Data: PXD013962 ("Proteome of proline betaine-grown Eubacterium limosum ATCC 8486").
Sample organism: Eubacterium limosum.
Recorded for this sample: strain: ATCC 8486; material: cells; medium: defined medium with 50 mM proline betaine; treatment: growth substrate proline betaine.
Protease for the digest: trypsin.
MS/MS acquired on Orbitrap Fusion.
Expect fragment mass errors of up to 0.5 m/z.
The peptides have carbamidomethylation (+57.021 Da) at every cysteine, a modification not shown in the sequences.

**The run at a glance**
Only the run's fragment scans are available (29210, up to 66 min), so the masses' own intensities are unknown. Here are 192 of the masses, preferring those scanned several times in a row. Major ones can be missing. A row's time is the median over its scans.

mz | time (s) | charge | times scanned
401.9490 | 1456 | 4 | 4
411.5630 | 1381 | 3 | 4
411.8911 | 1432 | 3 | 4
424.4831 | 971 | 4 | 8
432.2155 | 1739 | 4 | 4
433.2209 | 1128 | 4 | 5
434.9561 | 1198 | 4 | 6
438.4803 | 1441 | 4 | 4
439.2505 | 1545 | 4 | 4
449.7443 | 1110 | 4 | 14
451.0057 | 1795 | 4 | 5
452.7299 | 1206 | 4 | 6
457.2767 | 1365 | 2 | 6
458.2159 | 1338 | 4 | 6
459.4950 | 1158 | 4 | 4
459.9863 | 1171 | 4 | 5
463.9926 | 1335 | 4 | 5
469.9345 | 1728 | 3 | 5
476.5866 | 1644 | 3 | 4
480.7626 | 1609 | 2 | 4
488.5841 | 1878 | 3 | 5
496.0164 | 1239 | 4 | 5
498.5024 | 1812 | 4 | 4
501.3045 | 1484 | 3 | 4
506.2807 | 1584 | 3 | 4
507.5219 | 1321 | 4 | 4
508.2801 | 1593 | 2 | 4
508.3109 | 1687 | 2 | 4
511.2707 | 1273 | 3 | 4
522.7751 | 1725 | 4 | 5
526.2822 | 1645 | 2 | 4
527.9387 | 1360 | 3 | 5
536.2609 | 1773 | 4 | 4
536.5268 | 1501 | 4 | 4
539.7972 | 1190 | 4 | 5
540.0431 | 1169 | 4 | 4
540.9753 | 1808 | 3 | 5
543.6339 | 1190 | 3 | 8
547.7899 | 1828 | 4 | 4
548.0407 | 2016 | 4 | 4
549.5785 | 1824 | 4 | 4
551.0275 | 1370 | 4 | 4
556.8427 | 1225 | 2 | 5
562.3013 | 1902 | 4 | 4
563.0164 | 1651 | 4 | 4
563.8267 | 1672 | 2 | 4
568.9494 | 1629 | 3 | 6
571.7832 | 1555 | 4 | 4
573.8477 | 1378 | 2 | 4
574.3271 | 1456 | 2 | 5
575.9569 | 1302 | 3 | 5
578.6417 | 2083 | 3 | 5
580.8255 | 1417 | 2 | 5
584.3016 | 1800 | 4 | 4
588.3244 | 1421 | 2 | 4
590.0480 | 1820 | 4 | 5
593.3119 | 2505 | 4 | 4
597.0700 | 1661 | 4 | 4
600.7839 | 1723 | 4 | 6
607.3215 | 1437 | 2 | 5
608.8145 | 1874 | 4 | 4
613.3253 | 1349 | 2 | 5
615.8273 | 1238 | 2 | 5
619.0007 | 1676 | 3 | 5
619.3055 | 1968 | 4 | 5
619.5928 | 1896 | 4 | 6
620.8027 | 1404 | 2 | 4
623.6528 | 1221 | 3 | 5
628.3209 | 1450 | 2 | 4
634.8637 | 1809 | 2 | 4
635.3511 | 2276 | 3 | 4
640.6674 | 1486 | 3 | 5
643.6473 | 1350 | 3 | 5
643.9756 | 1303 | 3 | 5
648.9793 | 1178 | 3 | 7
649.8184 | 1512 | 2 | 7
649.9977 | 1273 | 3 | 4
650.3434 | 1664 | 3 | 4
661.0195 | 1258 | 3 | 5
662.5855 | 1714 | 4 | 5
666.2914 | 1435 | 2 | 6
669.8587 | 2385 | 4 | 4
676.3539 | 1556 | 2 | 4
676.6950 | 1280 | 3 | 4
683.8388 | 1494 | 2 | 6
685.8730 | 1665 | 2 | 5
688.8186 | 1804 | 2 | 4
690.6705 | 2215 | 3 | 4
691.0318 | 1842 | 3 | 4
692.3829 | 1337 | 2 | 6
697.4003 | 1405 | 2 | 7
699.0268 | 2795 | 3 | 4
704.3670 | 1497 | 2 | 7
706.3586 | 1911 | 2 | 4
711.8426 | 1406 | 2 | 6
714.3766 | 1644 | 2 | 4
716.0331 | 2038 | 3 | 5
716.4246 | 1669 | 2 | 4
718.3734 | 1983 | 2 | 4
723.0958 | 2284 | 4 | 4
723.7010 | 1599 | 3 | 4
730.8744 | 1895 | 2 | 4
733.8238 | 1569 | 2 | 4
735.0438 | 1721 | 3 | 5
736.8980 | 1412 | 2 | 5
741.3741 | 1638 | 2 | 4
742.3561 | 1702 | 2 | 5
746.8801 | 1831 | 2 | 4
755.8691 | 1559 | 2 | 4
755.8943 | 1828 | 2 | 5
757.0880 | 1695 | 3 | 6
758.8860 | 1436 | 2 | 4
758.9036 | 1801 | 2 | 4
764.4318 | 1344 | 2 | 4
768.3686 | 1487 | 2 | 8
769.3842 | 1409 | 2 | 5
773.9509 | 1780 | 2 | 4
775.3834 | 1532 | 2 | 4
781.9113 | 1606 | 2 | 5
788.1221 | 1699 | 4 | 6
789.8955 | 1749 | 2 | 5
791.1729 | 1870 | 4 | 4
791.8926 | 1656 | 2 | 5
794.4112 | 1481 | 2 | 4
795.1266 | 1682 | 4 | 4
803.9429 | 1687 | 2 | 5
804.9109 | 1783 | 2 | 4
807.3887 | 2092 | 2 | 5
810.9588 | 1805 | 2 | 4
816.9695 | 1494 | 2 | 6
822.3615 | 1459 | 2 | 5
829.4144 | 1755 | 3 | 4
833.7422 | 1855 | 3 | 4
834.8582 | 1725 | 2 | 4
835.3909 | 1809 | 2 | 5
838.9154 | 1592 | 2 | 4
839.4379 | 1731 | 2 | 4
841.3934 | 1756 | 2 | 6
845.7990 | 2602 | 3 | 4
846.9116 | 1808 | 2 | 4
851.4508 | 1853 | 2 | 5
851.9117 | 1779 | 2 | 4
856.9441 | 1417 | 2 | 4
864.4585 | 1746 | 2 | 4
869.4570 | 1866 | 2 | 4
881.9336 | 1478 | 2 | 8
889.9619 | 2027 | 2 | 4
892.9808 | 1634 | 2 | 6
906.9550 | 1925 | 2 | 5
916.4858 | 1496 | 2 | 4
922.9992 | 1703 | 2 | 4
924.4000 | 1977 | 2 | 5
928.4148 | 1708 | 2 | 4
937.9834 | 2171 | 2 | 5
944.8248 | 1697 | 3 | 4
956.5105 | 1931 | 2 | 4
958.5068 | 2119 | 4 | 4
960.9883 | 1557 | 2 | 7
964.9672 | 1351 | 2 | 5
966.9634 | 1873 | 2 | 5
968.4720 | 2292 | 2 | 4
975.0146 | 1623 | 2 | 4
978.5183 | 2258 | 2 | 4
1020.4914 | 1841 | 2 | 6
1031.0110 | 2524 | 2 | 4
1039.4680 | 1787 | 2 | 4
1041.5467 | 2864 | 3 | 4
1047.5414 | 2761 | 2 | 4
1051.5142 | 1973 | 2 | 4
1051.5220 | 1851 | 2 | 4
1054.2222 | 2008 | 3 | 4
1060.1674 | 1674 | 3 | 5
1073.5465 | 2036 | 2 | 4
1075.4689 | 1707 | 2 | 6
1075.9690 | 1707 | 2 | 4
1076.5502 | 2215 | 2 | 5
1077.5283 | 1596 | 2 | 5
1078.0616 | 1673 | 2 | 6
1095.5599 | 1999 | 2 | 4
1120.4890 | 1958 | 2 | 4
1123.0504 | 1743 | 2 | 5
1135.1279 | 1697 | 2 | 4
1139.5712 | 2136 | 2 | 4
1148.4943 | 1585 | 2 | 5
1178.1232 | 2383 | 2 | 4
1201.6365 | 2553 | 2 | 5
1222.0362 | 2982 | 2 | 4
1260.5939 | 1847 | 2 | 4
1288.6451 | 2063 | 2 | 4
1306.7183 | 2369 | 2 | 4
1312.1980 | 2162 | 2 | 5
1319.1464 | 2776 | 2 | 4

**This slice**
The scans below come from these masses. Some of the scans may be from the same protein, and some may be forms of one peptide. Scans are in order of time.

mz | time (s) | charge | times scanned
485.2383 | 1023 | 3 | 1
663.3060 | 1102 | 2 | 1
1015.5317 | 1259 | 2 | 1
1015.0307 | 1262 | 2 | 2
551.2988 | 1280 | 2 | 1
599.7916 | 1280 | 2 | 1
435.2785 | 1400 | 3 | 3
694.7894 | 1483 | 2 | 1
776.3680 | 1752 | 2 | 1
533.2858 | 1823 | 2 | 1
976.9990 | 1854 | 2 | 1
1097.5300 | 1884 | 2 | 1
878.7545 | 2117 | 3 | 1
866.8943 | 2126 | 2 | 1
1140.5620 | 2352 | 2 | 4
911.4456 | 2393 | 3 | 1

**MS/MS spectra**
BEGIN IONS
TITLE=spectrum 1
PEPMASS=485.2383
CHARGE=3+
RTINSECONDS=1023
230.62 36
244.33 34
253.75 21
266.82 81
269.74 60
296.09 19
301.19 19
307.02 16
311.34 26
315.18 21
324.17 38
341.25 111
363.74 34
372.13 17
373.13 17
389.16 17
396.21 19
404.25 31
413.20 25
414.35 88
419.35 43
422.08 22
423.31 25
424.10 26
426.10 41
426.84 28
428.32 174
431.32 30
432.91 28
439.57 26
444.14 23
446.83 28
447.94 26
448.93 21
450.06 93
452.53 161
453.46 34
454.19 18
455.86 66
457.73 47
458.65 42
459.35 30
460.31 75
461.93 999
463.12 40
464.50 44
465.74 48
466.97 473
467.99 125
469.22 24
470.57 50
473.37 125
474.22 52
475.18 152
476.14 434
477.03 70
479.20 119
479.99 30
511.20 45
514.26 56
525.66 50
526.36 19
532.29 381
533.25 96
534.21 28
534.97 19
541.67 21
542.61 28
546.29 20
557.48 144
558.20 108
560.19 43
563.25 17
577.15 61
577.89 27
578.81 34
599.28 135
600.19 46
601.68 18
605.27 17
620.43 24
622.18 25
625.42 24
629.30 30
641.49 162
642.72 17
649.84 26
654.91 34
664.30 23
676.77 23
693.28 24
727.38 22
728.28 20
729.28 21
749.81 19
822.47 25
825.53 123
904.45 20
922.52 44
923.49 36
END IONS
Interpretation: KTAACPPEEEPPK, high, 98%
Peak assignments:
244.33: y2
341.25: y3
599.28: y5
825.53: y7
922.52: y8
461.93: y8++
532.29: b5
266.82: b5++
629.30: b6
428.32: b8++
557.48: b10++
533.25: b5 isotope
600.19: y5 isotope

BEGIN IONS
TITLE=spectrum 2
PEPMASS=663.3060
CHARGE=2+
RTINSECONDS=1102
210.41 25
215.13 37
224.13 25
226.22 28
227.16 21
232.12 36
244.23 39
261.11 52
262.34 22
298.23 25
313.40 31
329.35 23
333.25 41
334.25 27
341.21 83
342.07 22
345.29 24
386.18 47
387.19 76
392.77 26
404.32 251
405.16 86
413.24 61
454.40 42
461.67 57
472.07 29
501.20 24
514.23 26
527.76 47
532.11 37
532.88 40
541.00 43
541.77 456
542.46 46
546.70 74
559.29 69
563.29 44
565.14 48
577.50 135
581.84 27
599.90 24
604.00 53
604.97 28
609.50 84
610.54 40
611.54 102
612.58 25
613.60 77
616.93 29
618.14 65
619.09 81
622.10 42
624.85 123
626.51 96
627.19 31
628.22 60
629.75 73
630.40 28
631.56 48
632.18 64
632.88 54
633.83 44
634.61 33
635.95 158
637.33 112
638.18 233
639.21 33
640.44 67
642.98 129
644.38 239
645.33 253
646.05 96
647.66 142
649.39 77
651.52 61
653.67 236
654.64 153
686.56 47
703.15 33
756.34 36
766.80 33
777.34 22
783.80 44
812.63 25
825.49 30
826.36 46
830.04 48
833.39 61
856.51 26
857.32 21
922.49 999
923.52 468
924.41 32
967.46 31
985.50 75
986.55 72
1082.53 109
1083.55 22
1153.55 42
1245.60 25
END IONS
Compared with scan 1, this peptide measures about 128.10 Da lighter. Shared peaks include scan 1's y3, y7 and y8. Shifted by that mass: scan 1's b6 to 501.20 (b5 here).
Interpretation: TAACPPEEEPPK, high, 99%
Peak assignments:
341.21: y3
825.49: y7
922.49: y8
541.77: y9++
1153.55: y10
577.50: y10++
501.20: b5
856.51: b8
985.50: b9
386.18: b4-H2O
967.46: b9-H2O
404.32: b4 or y7-H2O++
1082.53: y9 or b10
923.52: y8 isotope

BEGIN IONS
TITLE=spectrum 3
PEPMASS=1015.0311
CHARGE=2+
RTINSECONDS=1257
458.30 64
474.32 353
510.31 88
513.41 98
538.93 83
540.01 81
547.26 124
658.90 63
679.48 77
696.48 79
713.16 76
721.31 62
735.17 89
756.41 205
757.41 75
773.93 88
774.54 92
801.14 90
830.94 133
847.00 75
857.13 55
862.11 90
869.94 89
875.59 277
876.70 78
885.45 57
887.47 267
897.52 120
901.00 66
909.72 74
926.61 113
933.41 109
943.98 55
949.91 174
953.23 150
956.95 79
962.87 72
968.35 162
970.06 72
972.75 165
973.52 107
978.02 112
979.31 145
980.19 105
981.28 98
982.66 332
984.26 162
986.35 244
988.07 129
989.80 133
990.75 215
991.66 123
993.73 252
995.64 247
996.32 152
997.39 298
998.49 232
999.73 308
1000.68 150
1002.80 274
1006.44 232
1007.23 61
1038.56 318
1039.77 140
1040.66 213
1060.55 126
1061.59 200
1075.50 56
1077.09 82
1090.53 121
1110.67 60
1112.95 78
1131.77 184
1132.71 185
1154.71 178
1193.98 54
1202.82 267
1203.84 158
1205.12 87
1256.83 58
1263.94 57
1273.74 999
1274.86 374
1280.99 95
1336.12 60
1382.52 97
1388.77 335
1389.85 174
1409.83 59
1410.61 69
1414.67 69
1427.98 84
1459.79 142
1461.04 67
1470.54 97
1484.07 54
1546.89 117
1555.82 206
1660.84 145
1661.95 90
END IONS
Interpretation: AEQKLADARAELADIDTAK, low, 50%; or AAILNSANAAAANTTAKPETK picked at isotope +1, very low, 25%
Peak assignments (first sequence):
547.26: y5
1202.82: y11
1273.74: y12
1388.77: y13
1459.79: y14
756.41: b7
1256.83: y12-NH3
1555.82: y15-NH3
757.41: b7 isotope
1203.84: y11 isotope
1274.86: y12 isotope
1389.85: y13 isotope

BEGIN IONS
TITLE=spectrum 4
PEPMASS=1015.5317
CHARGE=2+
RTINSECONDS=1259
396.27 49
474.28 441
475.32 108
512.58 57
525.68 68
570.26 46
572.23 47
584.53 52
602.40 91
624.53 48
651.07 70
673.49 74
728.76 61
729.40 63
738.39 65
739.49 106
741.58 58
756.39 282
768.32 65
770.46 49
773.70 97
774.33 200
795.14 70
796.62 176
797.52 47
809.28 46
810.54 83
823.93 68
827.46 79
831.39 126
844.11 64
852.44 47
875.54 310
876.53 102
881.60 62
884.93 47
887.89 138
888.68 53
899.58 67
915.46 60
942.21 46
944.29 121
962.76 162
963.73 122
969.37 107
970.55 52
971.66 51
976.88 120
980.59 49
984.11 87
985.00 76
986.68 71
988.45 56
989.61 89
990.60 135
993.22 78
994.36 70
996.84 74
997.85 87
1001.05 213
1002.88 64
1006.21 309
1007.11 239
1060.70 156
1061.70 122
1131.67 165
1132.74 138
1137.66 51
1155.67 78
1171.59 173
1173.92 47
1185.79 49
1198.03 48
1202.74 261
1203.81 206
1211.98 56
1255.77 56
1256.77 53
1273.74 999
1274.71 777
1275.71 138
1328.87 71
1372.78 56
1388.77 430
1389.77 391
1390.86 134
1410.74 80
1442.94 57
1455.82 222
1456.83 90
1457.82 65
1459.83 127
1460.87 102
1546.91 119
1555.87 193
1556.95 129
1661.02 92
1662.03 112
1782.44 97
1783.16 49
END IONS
Interpretation: AEQKLADARAELADIDTAK picked at isotope +1, medium, 65%
Peak assignments:
1202.74: y11
1273.74: y12
1388.77: y13
1459.83: y14
570.26: b5
756.39: b7
827.46: b8
1185.79: y11-NH3
1255.77: y12-H2O
1555.87: y15-NH3
624.53: b6-NH3
738.39: b7-H2O
739.49: b7-NH3
810.54: b8-NH3
1155.67: a11
1006.21: precursor-H2O++
1203.81: y11 isotope
1274.71: y12 isotope
1389.77: y13 isotope
1460.87: y14 isotope
1556.95: y15-NH3 isotope

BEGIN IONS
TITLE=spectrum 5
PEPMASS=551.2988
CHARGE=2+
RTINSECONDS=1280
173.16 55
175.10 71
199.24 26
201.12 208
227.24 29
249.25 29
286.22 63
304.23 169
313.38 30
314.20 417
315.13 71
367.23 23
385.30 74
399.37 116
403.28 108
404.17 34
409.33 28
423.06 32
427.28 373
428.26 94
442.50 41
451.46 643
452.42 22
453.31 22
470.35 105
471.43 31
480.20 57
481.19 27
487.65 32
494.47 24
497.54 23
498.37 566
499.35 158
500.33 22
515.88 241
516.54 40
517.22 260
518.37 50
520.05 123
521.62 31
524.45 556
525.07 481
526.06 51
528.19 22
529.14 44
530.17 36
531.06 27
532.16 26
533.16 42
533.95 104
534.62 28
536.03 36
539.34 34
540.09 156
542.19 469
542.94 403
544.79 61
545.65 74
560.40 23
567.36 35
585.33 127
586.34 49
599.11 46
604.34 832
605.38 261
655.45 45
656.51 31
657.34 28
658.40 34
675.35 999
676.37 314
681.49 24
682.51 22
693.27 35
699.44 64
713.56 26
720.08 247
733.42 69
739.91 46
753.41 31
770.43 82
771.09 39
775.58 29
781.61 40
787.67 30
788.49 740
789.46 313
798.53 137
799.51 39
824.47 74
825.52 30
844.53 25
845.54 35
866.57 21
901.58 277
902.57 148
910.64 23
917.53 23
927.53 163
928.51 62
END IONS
Interpretation: AEILASNVER, high, 99%
Peak assignments:
175.10: y1
304.23: y2
403.28: y3
517.22: y4
604.34: y5
675.35: y6
788.49: y7
901.58: y8
451.46: y8++
515.88: y9++
201.12: b2
314.20: b3
427.28: b4
498.37: b5
585.33: b6
699.44: b7
798.53: b8
927.53: b9
385.30: y3-H2O
658.40: y6-NH3
770.43: y7-H2O
409.33: b4-H2O
567.36: b6-H2O
681.49: b7-H2O
173.16: a2
399.37: a4
470.35: a5
542.19: precursor-H2O++
404.17: y3 isotope
428.26: b4 isotope
518.37: y4 isotope
605.38: y5 isotope
676.37: y6 isotope
789.46: y7 isotope
799.51: b8 isotope
902.57: y8 isotope
928.51: b9 isotope

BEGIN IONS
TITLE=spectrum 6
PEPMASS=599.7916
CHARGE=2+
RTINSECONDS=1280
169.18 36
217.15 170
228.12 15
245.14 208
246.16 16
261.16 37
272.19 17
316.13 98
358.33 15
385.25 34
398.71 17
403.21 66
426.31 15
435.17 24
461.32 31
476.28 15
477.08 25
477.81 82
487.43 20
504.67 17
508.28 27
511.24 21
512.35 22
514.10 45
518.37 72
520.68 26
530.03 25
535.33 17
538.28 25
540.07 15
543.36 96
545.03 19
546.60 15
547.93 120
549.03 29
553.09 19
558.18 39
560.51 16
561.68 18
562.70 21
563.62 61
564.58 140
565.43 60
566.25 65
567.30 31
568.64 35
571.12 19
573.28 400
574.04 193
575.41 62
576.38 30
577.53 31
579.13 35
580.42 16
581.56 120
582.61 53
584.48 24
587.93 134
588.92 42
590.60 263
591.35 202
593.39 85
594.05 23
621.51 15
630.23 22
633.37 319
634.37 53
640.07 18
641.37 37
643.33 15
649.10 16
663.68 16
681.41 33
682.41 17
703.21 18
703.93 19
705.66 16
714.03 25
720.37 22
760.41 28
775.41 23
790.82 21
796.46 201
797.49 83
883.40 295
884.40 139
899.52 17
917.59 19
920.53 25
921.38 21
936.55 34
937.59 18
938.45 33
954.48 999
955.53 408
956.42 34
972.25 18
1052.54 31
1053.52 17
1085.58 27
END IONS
Interpretation: LMASYDGTVNK, high, 99%
Peak assignments:
261.16: y2
461.32: y4
518.37: y5
633.37: y6
796.46: y7
883.40: y8
954.48: y9
477.81: y9++
1085.58: y10
543.36: y10++
245.14: b2
316.13: b3
403.21: b4
566.25: b5
681.41: b6
938.45: b9
1052.54: b10
936.55: y9-H2O
385.25: b4-H2O
720.37: b7-H2O
920.53: b9-H2O
217.15: a2
538.28: a5
590.60: precursor-H2O++
567.30: b5 isotope
634.37: y6 isotope
682.41: b6 isotope
797.49: y7 isotope
884.40: y8 isotope
937.59: y9-H2O isotope
955.53: y9 isotope
1053.52: b10 isotope

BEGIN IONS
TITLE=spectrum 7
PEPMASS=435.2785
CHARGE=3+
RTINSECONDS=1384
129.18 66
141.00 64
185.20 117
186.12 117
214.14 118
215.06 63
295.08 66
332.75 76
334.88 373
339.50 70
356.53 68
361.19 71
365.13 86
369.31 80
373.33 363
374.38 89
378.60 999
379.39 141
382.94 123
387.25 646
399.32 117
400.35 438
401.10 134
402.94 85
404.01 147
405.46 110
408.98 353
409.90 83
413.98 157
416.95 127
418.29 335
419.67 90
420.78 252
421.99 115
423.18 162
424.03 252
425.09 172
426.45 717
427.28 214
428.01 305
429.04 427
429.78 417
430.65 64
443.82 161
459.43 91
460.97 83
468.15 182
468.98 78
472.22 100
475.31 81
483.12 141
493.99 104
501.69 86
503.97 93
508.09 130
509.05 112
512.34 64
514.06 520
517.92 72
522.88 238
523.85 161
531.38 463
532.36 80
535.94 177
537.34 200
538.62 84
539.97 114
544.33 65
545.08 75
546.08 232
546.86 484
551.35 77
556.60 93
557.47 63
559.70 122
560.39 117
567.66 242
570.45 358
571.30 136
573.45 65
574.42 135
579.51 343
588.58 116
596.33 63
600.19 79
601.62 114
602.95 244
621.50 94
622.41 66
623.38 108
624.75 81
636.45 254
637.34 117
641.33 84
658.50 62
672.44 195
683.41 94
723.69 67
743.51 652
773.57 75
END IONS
Interpretation: VLRPGIHLGTLK, high, 99%
Peak assignments:
361.19: y3
418.29: y4
531.38: y5
334.88: y6++
602.95: y11++
369.31: b3
636.45: b6
773.57: b7
387.25: b7++
443.82: b8++
472.22: b9++
522.88: b10++
579.51: b11++
129.18: y1-H2O
185.20: a2 or b3++
532.36: y5 isotope
637.34: b6 isotope

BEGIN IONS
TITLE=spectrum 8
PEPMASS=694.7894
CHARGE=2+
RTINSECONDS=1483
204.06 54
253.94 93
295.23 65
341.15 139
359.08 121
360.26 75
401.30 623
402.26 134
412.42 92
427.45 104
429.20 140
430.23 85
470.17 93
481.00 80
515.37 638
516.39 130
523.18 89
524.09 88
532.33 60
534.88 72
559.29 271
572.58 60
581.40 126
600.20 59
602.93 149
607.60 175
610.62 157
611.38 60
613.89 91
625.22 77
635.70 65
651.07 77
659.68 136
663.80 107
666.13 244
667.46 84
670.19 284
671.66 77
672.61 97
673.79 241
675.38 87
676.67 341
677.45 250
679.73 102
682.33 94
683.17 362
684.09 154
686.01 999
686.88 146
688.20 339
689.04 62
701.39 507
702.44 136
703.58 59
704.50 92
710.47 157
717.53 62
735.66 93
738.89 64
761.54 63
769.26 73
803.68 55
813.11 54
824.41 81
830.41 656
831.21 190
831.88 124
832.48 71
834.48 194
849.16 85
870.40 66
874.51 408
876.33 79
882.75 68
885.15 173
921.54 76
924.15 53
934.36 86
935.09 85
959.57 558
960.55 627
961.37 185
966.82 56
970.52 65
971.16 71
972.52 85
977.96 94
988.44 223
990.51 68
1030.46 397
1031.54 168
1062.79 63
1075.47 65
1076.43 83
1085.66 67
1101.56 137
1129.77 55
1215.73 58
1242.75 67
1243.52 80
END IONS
Interpretation: DN(+0.98)GAAEEWNPER, fairly high, 95%
Peak assignments:
401.30: y3
515.37: y4
701.39: y5
830.41: y6
959.57: y7
1030.46: y8
1101.56: y9
359.08: b4
430.23: b5
559.29: b6
688.20: b7
874.51: b8
988.44: b9
341.15: b4-H2O
970.52: b9-H2O
686.01: precursor-H2O++
516.39: y4 isotope
689.04: b7 isotope
702.44: y5 isotope
831.21: y6 isotope
1031.54: y8 isotope

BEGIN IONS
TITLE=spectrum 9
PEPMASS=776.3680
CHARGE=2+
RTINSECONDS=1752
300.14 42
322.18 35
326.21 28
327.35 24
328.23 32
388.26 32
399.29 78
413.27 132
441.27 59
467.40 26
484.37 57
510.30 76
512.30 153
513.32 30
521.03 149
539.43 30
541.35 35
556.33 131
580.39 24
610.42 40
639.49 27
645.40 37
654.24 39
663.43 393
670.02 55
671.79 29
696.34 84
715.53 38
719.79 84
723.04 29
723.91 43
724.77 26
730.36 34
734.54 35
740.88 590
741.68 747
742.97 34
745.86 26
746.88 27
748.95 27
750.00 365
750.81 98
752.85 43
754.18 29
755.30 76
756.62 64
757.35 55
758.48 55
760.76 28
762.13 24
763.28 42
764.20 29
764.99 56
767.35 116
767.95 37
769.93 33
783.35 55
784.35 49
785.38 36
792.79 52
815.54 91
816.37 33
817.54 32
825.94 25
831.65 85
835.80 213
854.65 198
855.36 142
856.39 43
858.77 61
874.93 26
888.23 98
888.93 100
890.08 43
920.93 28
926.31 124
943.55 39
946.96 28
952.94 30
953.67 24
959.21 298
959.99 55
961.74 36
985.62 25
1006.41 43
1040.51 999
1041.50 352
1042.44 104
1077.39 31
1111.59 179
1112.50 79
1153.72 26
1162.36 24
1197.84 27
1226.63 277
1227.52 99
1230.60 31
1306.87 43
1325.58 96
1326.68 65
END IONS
Interpretation: ILVDAPCSGEGMFR, high, 99%
Peak assignments:
322.18: y2
510.30: y4
639.49: y5
696.34: y6
783.35: y7
943.55: y8
1040.51: y9
521.03: y9++
1111.59: y10
556.33: y10++
1226.63: y11
1325.58: y12
663.43: y12++
719.79: y13++
326.21: b3
441.27: b4
512.30: b5
1230.60: b12
926.31: y8-NH3
413.27: a4
484.37: a5
767.35: precursor-H2O++
513.32: b5 isotope
1041.50: y9 isotope
1112.50: y10 isotope
1227.52: y11 isotope
1326.68: y12 isotope

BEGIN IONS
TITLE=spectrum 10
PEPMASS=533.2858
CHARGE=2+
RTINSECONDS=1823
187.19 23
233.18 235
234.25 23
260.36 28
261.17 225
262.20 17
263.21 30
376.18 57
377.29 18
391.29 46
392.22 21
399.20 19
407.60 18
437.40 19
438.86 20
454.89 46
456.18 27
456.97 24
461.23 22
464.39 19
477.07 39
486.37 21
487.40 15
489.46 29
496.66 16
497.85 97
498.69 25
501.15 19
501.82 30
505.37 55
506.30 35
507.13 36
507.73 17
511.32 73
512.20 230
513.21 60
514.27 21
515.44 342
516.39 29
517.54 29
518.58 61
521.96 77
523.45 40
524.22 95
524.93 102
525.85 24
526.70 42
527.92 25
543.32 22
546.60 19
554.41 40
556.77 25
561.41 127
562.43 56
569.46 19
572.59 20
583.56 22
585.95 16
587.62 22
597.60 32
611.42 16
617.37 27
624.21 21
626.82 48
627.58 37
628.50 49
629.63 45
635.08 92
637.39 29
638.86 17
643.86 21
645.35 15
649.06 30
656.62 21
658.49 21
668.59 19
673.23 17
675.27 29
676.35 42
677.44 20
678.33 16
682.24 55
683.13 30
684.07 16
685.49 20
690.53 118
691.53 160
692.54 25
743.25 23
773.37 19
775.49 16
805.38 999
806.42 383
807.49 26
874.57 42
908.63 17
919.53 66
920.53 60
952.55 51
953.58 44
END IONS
Interpretation: LFDEGLMIK, high, 99%
Peak assignments:
260.36: y2
391.29: y3
561.41: y5
690.53: y6
805.38: y7
952.55: y8
261.17: b2
376.18: b3
505.37: b4
675.27: b6
919.53: b8
233.18: a2
524.22: precursor-H2O++
377.29: b3 isotope

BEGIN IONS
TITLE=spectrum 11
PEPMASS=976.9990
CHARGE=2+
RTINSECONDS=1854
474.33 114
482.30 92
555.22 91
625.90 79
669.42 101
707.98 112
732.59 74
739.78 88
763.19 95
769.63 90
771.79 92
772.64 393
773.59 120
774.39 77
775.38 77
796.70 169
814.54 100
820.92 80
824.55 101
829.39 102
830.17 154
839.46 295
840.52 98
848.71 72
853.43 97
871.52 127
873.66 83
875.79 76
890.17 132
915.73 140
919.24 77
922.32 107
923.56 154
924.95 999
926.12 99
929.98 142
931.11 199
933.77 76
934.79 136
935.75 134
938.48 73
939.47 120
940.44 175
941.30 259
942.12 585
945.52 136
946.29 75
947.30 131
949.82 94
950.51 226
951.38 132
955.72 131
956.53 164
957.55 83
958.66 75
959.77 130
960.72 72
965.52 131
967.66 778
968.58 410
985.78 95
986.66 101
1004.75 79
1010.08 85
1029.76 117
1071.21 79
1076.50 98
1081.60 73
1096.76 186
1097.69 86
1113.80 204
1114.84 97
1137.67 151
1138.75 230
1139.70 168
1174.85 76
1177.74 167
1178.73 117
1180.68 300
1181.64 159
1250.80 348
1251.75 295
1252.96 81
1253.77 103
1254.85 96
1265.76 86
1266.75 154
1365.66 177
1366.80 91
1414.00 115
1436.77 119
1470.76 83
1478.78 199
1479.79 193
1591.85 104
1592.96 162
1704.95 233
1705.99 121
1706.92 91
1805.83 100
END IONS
Interpretation: no confident match

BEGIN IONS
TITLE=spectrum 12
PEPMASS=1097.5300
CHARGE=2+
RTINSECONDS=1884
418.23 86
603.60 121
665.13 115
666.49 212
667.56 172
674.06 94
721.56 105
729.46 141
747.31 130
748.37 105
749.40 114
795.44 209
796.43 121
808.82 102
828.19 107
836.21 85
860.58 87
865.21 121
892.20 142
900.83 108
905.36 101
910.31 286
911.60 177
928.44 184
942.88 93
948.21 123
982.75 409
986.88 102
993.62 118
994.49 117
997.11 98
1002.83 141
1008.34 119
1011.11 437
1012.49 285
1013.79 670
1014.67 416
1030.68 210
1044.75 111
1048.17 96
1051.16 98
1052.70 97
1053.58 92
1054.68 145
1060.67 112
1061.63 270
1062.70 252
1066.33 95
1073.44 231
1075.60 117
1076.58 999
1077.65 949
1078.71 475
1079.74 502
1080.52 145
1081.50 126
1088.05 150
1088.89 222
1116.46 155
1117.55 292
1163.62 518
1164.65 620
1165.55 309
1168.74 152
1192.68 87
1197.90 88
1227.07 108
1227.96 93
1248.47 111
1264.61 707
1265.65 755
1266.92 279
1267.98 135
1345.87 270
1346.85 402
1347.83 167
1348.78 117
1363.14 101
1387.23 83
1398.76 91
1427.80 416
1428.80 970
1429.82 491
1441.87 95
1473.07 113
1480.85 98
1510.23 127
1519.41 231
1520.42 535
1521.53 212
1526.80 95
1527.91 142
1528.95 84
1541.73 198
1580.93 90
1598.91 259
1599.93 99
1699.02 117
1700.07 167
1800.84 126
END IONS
Interpretation: unidentified

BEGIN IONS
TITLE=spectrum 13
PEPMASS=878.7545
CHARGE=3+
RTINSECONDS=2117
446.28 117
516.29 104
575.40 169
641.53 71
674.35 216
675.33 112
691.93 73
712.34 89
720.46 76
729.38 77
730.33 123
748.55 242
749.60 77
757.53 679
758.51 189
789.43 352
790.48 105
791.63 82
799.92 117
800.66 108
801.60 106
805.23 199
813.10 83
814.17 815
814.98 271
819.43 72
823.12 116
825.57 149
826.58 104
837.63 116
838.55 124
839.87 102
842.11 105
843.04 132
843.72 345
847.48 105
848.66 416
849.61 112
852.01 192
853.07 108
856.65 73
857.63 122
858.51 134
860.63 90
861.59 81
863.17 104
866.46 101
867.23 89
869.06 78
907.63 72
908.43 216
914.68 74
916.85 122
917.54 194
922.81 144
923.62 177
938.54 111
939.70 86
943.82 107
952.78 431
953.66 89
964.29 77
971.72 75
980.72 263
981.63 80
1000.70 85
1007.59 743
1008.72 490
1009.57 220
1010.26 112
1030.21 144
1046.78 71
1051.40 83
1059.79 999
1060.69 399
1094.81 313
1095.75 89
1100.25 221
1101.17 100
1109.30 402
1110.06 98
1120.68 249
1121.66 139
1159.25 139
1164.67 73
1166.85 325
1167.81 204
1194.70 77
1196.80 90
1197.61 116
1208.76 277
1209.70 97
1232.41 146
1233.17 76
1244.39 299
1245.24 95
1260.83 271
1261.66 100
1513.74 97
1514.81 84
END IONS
Interpretation: not identified

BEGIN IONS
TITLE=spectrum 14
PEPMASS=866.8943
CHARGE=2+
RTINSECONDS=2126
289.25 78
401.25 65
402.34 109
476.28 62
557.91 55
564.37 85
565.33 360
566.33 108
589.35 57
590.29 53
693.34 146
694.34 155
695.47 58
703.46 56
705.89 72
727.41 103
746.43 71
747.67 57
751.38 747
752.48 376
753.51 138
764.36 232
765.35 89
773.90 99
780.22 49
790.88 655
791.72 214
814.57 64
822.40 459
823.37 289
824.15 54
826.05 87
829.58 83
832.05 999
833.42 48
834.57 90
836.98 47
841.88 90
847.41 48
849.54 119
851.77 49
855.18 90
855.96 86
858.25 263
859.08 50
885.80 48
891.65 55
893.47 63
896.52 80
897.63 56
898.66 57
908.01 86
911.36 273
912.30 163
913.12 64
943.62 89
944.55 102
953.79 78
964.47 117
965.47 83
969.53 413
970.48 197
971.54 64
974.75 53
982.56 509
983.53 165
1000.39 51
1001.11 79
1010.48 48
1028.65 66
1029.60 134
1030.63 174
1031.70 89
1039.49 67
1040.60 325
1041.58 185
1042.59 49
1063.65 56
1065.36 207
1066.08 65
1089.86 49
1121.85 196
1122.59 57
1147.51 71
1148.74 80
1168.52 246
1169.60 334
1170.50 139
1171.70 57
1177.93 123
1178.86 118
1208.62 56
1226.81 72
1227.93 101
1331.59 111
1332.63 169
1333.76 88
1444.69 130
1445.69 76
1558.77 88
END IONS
Interpretation: DLGDYEAFAGEYLNR, high, 99%
Peak assignments:
289.25: y2
402.34: y3
565.33: y4
694.34: y5
751.38: y6
822.40: y7
969.53: y8
1040.60: y9
1169.60: y10
1332.63: y11
401.25: b4
564.37: b5
693.34: b6
764.36: b7
911.36: b8
982.56: b9
1039.49: b10
1168.52: b11
1331.59: b12
1444.69: b13
1558.77: b14
746.43: b7-H2O
893.47: b8-H2O
964.47: b9-H2O
858.25: precursor-H2O++
566.33: y4 isotope
695.47: y5 isotope
752.48: y6 isotope
765.35: b7 isotope
823.37: y7 isotope
912.30: b8 isotope
965.47: b9-H2O isotope
970.48: y8 isotope
983.53: b9 isotope
1041.58: y9 isotope
1170.50: y10 isotope
1333.76: y11 isotope
1445.69: b13 isotope

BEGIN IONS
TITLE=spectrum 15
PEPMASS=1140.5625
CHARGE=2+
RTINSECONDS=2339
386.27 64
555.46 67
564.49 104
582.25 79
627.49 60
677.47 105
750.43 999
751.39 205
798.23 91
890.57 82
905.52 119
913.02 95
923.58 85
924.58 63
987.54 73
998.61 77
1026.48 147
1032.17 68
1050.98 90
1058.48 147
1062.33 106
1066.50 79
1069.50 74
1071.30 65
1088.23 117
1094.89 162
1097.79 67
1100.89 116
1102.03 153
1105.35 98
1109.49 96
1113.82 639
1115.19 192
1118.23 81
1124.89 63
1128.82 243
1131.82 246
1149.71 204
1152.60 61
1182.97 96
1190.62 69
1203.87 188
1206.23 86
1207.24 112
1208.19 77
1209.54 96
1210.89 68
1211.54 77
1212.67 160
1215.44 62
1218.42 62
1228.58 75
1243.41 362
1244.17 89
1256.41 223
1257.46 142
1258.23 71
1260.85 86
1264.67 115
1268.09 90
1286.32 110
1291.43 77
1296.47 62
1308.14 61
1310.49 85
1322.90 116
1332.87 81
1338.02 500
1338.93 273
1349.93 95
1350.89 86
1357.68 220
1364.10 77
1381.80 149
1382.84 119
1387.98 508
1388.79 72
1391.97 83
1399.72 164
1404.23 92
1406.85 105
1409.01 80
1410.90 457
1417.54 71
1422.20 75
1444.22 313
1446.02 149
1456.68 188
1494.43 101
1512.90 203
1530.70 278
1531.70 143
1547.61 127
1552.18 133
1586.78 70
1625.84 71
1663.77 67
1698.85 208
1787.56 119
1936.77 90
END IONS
Interpretation: EPELILEVEDSYLPEYVDK, fairly high, 90%
Peak assignments:
750.43: y6
1026.48: y8
1113.82: y9
1228.58: y10
1357.68: y11
1456.68: y12
1698.85: y14
582.25: b5
923.58: b8
1530.70: b13
1211.54: y10-NH3
677.47: b6-H2O
905.52: b8-H2O
1149.71: b10-H2O
1399.72: b12-H2O
1131.82: precursor-H2O++
751.39: y6 isotope
924.58: b8 isotope
1531.70: b13 isotope

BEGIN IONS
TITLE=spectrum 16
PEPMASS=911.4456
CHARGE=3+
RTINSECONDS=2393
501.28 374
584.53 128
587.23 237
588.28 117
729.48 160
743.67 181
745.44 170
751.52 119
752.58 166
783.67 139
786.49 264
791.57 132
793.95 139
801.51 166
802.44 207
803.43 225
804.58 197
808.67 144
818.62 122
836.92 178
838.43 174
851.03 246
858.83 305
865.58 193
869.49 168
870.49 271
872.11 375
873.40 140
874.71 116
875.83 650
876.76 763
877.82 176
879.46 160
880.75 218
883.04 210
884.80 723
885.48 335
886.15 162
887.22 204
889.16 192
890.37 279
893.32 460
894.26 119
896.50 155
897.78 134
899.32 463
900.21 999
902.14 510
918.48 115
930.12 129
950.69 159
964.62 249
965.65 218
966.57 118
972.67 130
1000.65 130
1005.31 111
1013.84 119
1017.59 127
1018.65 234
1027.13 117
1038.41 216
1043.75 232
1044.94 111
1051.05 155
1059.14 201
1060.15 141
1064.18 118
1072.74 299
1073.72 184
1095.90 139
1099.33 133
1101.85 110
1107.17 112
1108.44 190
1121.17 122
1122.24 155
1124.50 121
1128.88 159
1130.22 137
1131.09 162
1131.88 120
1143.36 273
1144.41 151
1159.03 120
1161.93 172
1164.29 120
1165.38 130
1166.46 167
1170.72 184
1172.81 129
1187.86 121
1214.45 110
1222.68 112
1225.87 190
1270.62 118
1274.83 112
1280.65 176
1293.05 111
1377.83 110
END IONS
Interpretation: not identified

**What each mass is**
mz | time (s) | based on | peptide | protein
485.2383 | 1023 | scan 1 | KTAACPPEEEPPK | RNA methyltransferase (A0AAC9QR84)
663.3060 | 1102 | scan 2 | TAACPPEEEPPK | RNA methyltransferase (A0AAC9QR84)
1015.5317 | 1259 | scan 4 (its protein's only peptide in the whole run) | AEQKLADARAELADIDTAK picked at isotope +1 (uncertain) | FtsX-like permease family protein (A0A6N3ADJ0), if the peptide is right (rests on one peptide)
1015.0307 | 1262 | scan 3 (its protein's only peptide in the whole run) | AEQKLADARAELADIDTAK (uncertain) | FtsX-like permease family protein (A0A6N3ADJ0), if the peptide is right (rests on one peptide)
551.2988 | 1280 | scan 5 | AEILASNVER | RNA methyltransferase (A0AAC9QR84)
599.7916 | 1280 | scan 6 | LMASYDGTVNK | RNA methyltransferase (A0AAC9QR84) (or a close relative)
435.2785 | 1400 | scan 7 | VLRPGIHLGTLK | RNA methyltransferase (A0AAC9QR84)
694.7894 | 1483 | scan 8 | DN(+0.98)GAAEEWNPER | RNA methyltransferase (A0AAC9QR84)
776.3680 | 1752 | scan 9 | ILVDAPCSGEGMFR | RNA methyltransferase (A0AAC9QR84)
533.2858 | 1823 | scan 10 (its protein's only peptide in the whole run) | LFDEGLMIK | Flavodoxin (A0AAC9W3B5) (rests on one peptide)
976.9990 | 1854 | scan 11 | unlabelled | -
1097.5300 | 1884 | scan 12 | unlabelled | -
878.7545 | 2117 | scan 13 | unlabelled | -
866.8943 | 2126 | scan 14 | DLGDYEAFAGEYLNR | RNA methyltransferase (A0AAC9QR84)
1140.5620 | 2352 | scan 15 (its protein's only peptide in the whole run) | EPELILEVEDSYLPEYVDK | Transcriptional regulator (A0AAC9W298) (rests on one peptide)
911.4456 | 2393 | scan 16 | unlabelled | -

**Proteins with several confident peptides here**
- Scans 1, 2, 5, 6, 7, 8, 9 and 14: 8 peptides of RNA methyltransferase (B2M23_01295, A0AAC9QR84). These scans cover residues 23-33, 140-149, 176-189, 191-202, 301-313, 327-341 and 370-381 of its 462 residues. 1 of the peptides could also come from a close relative.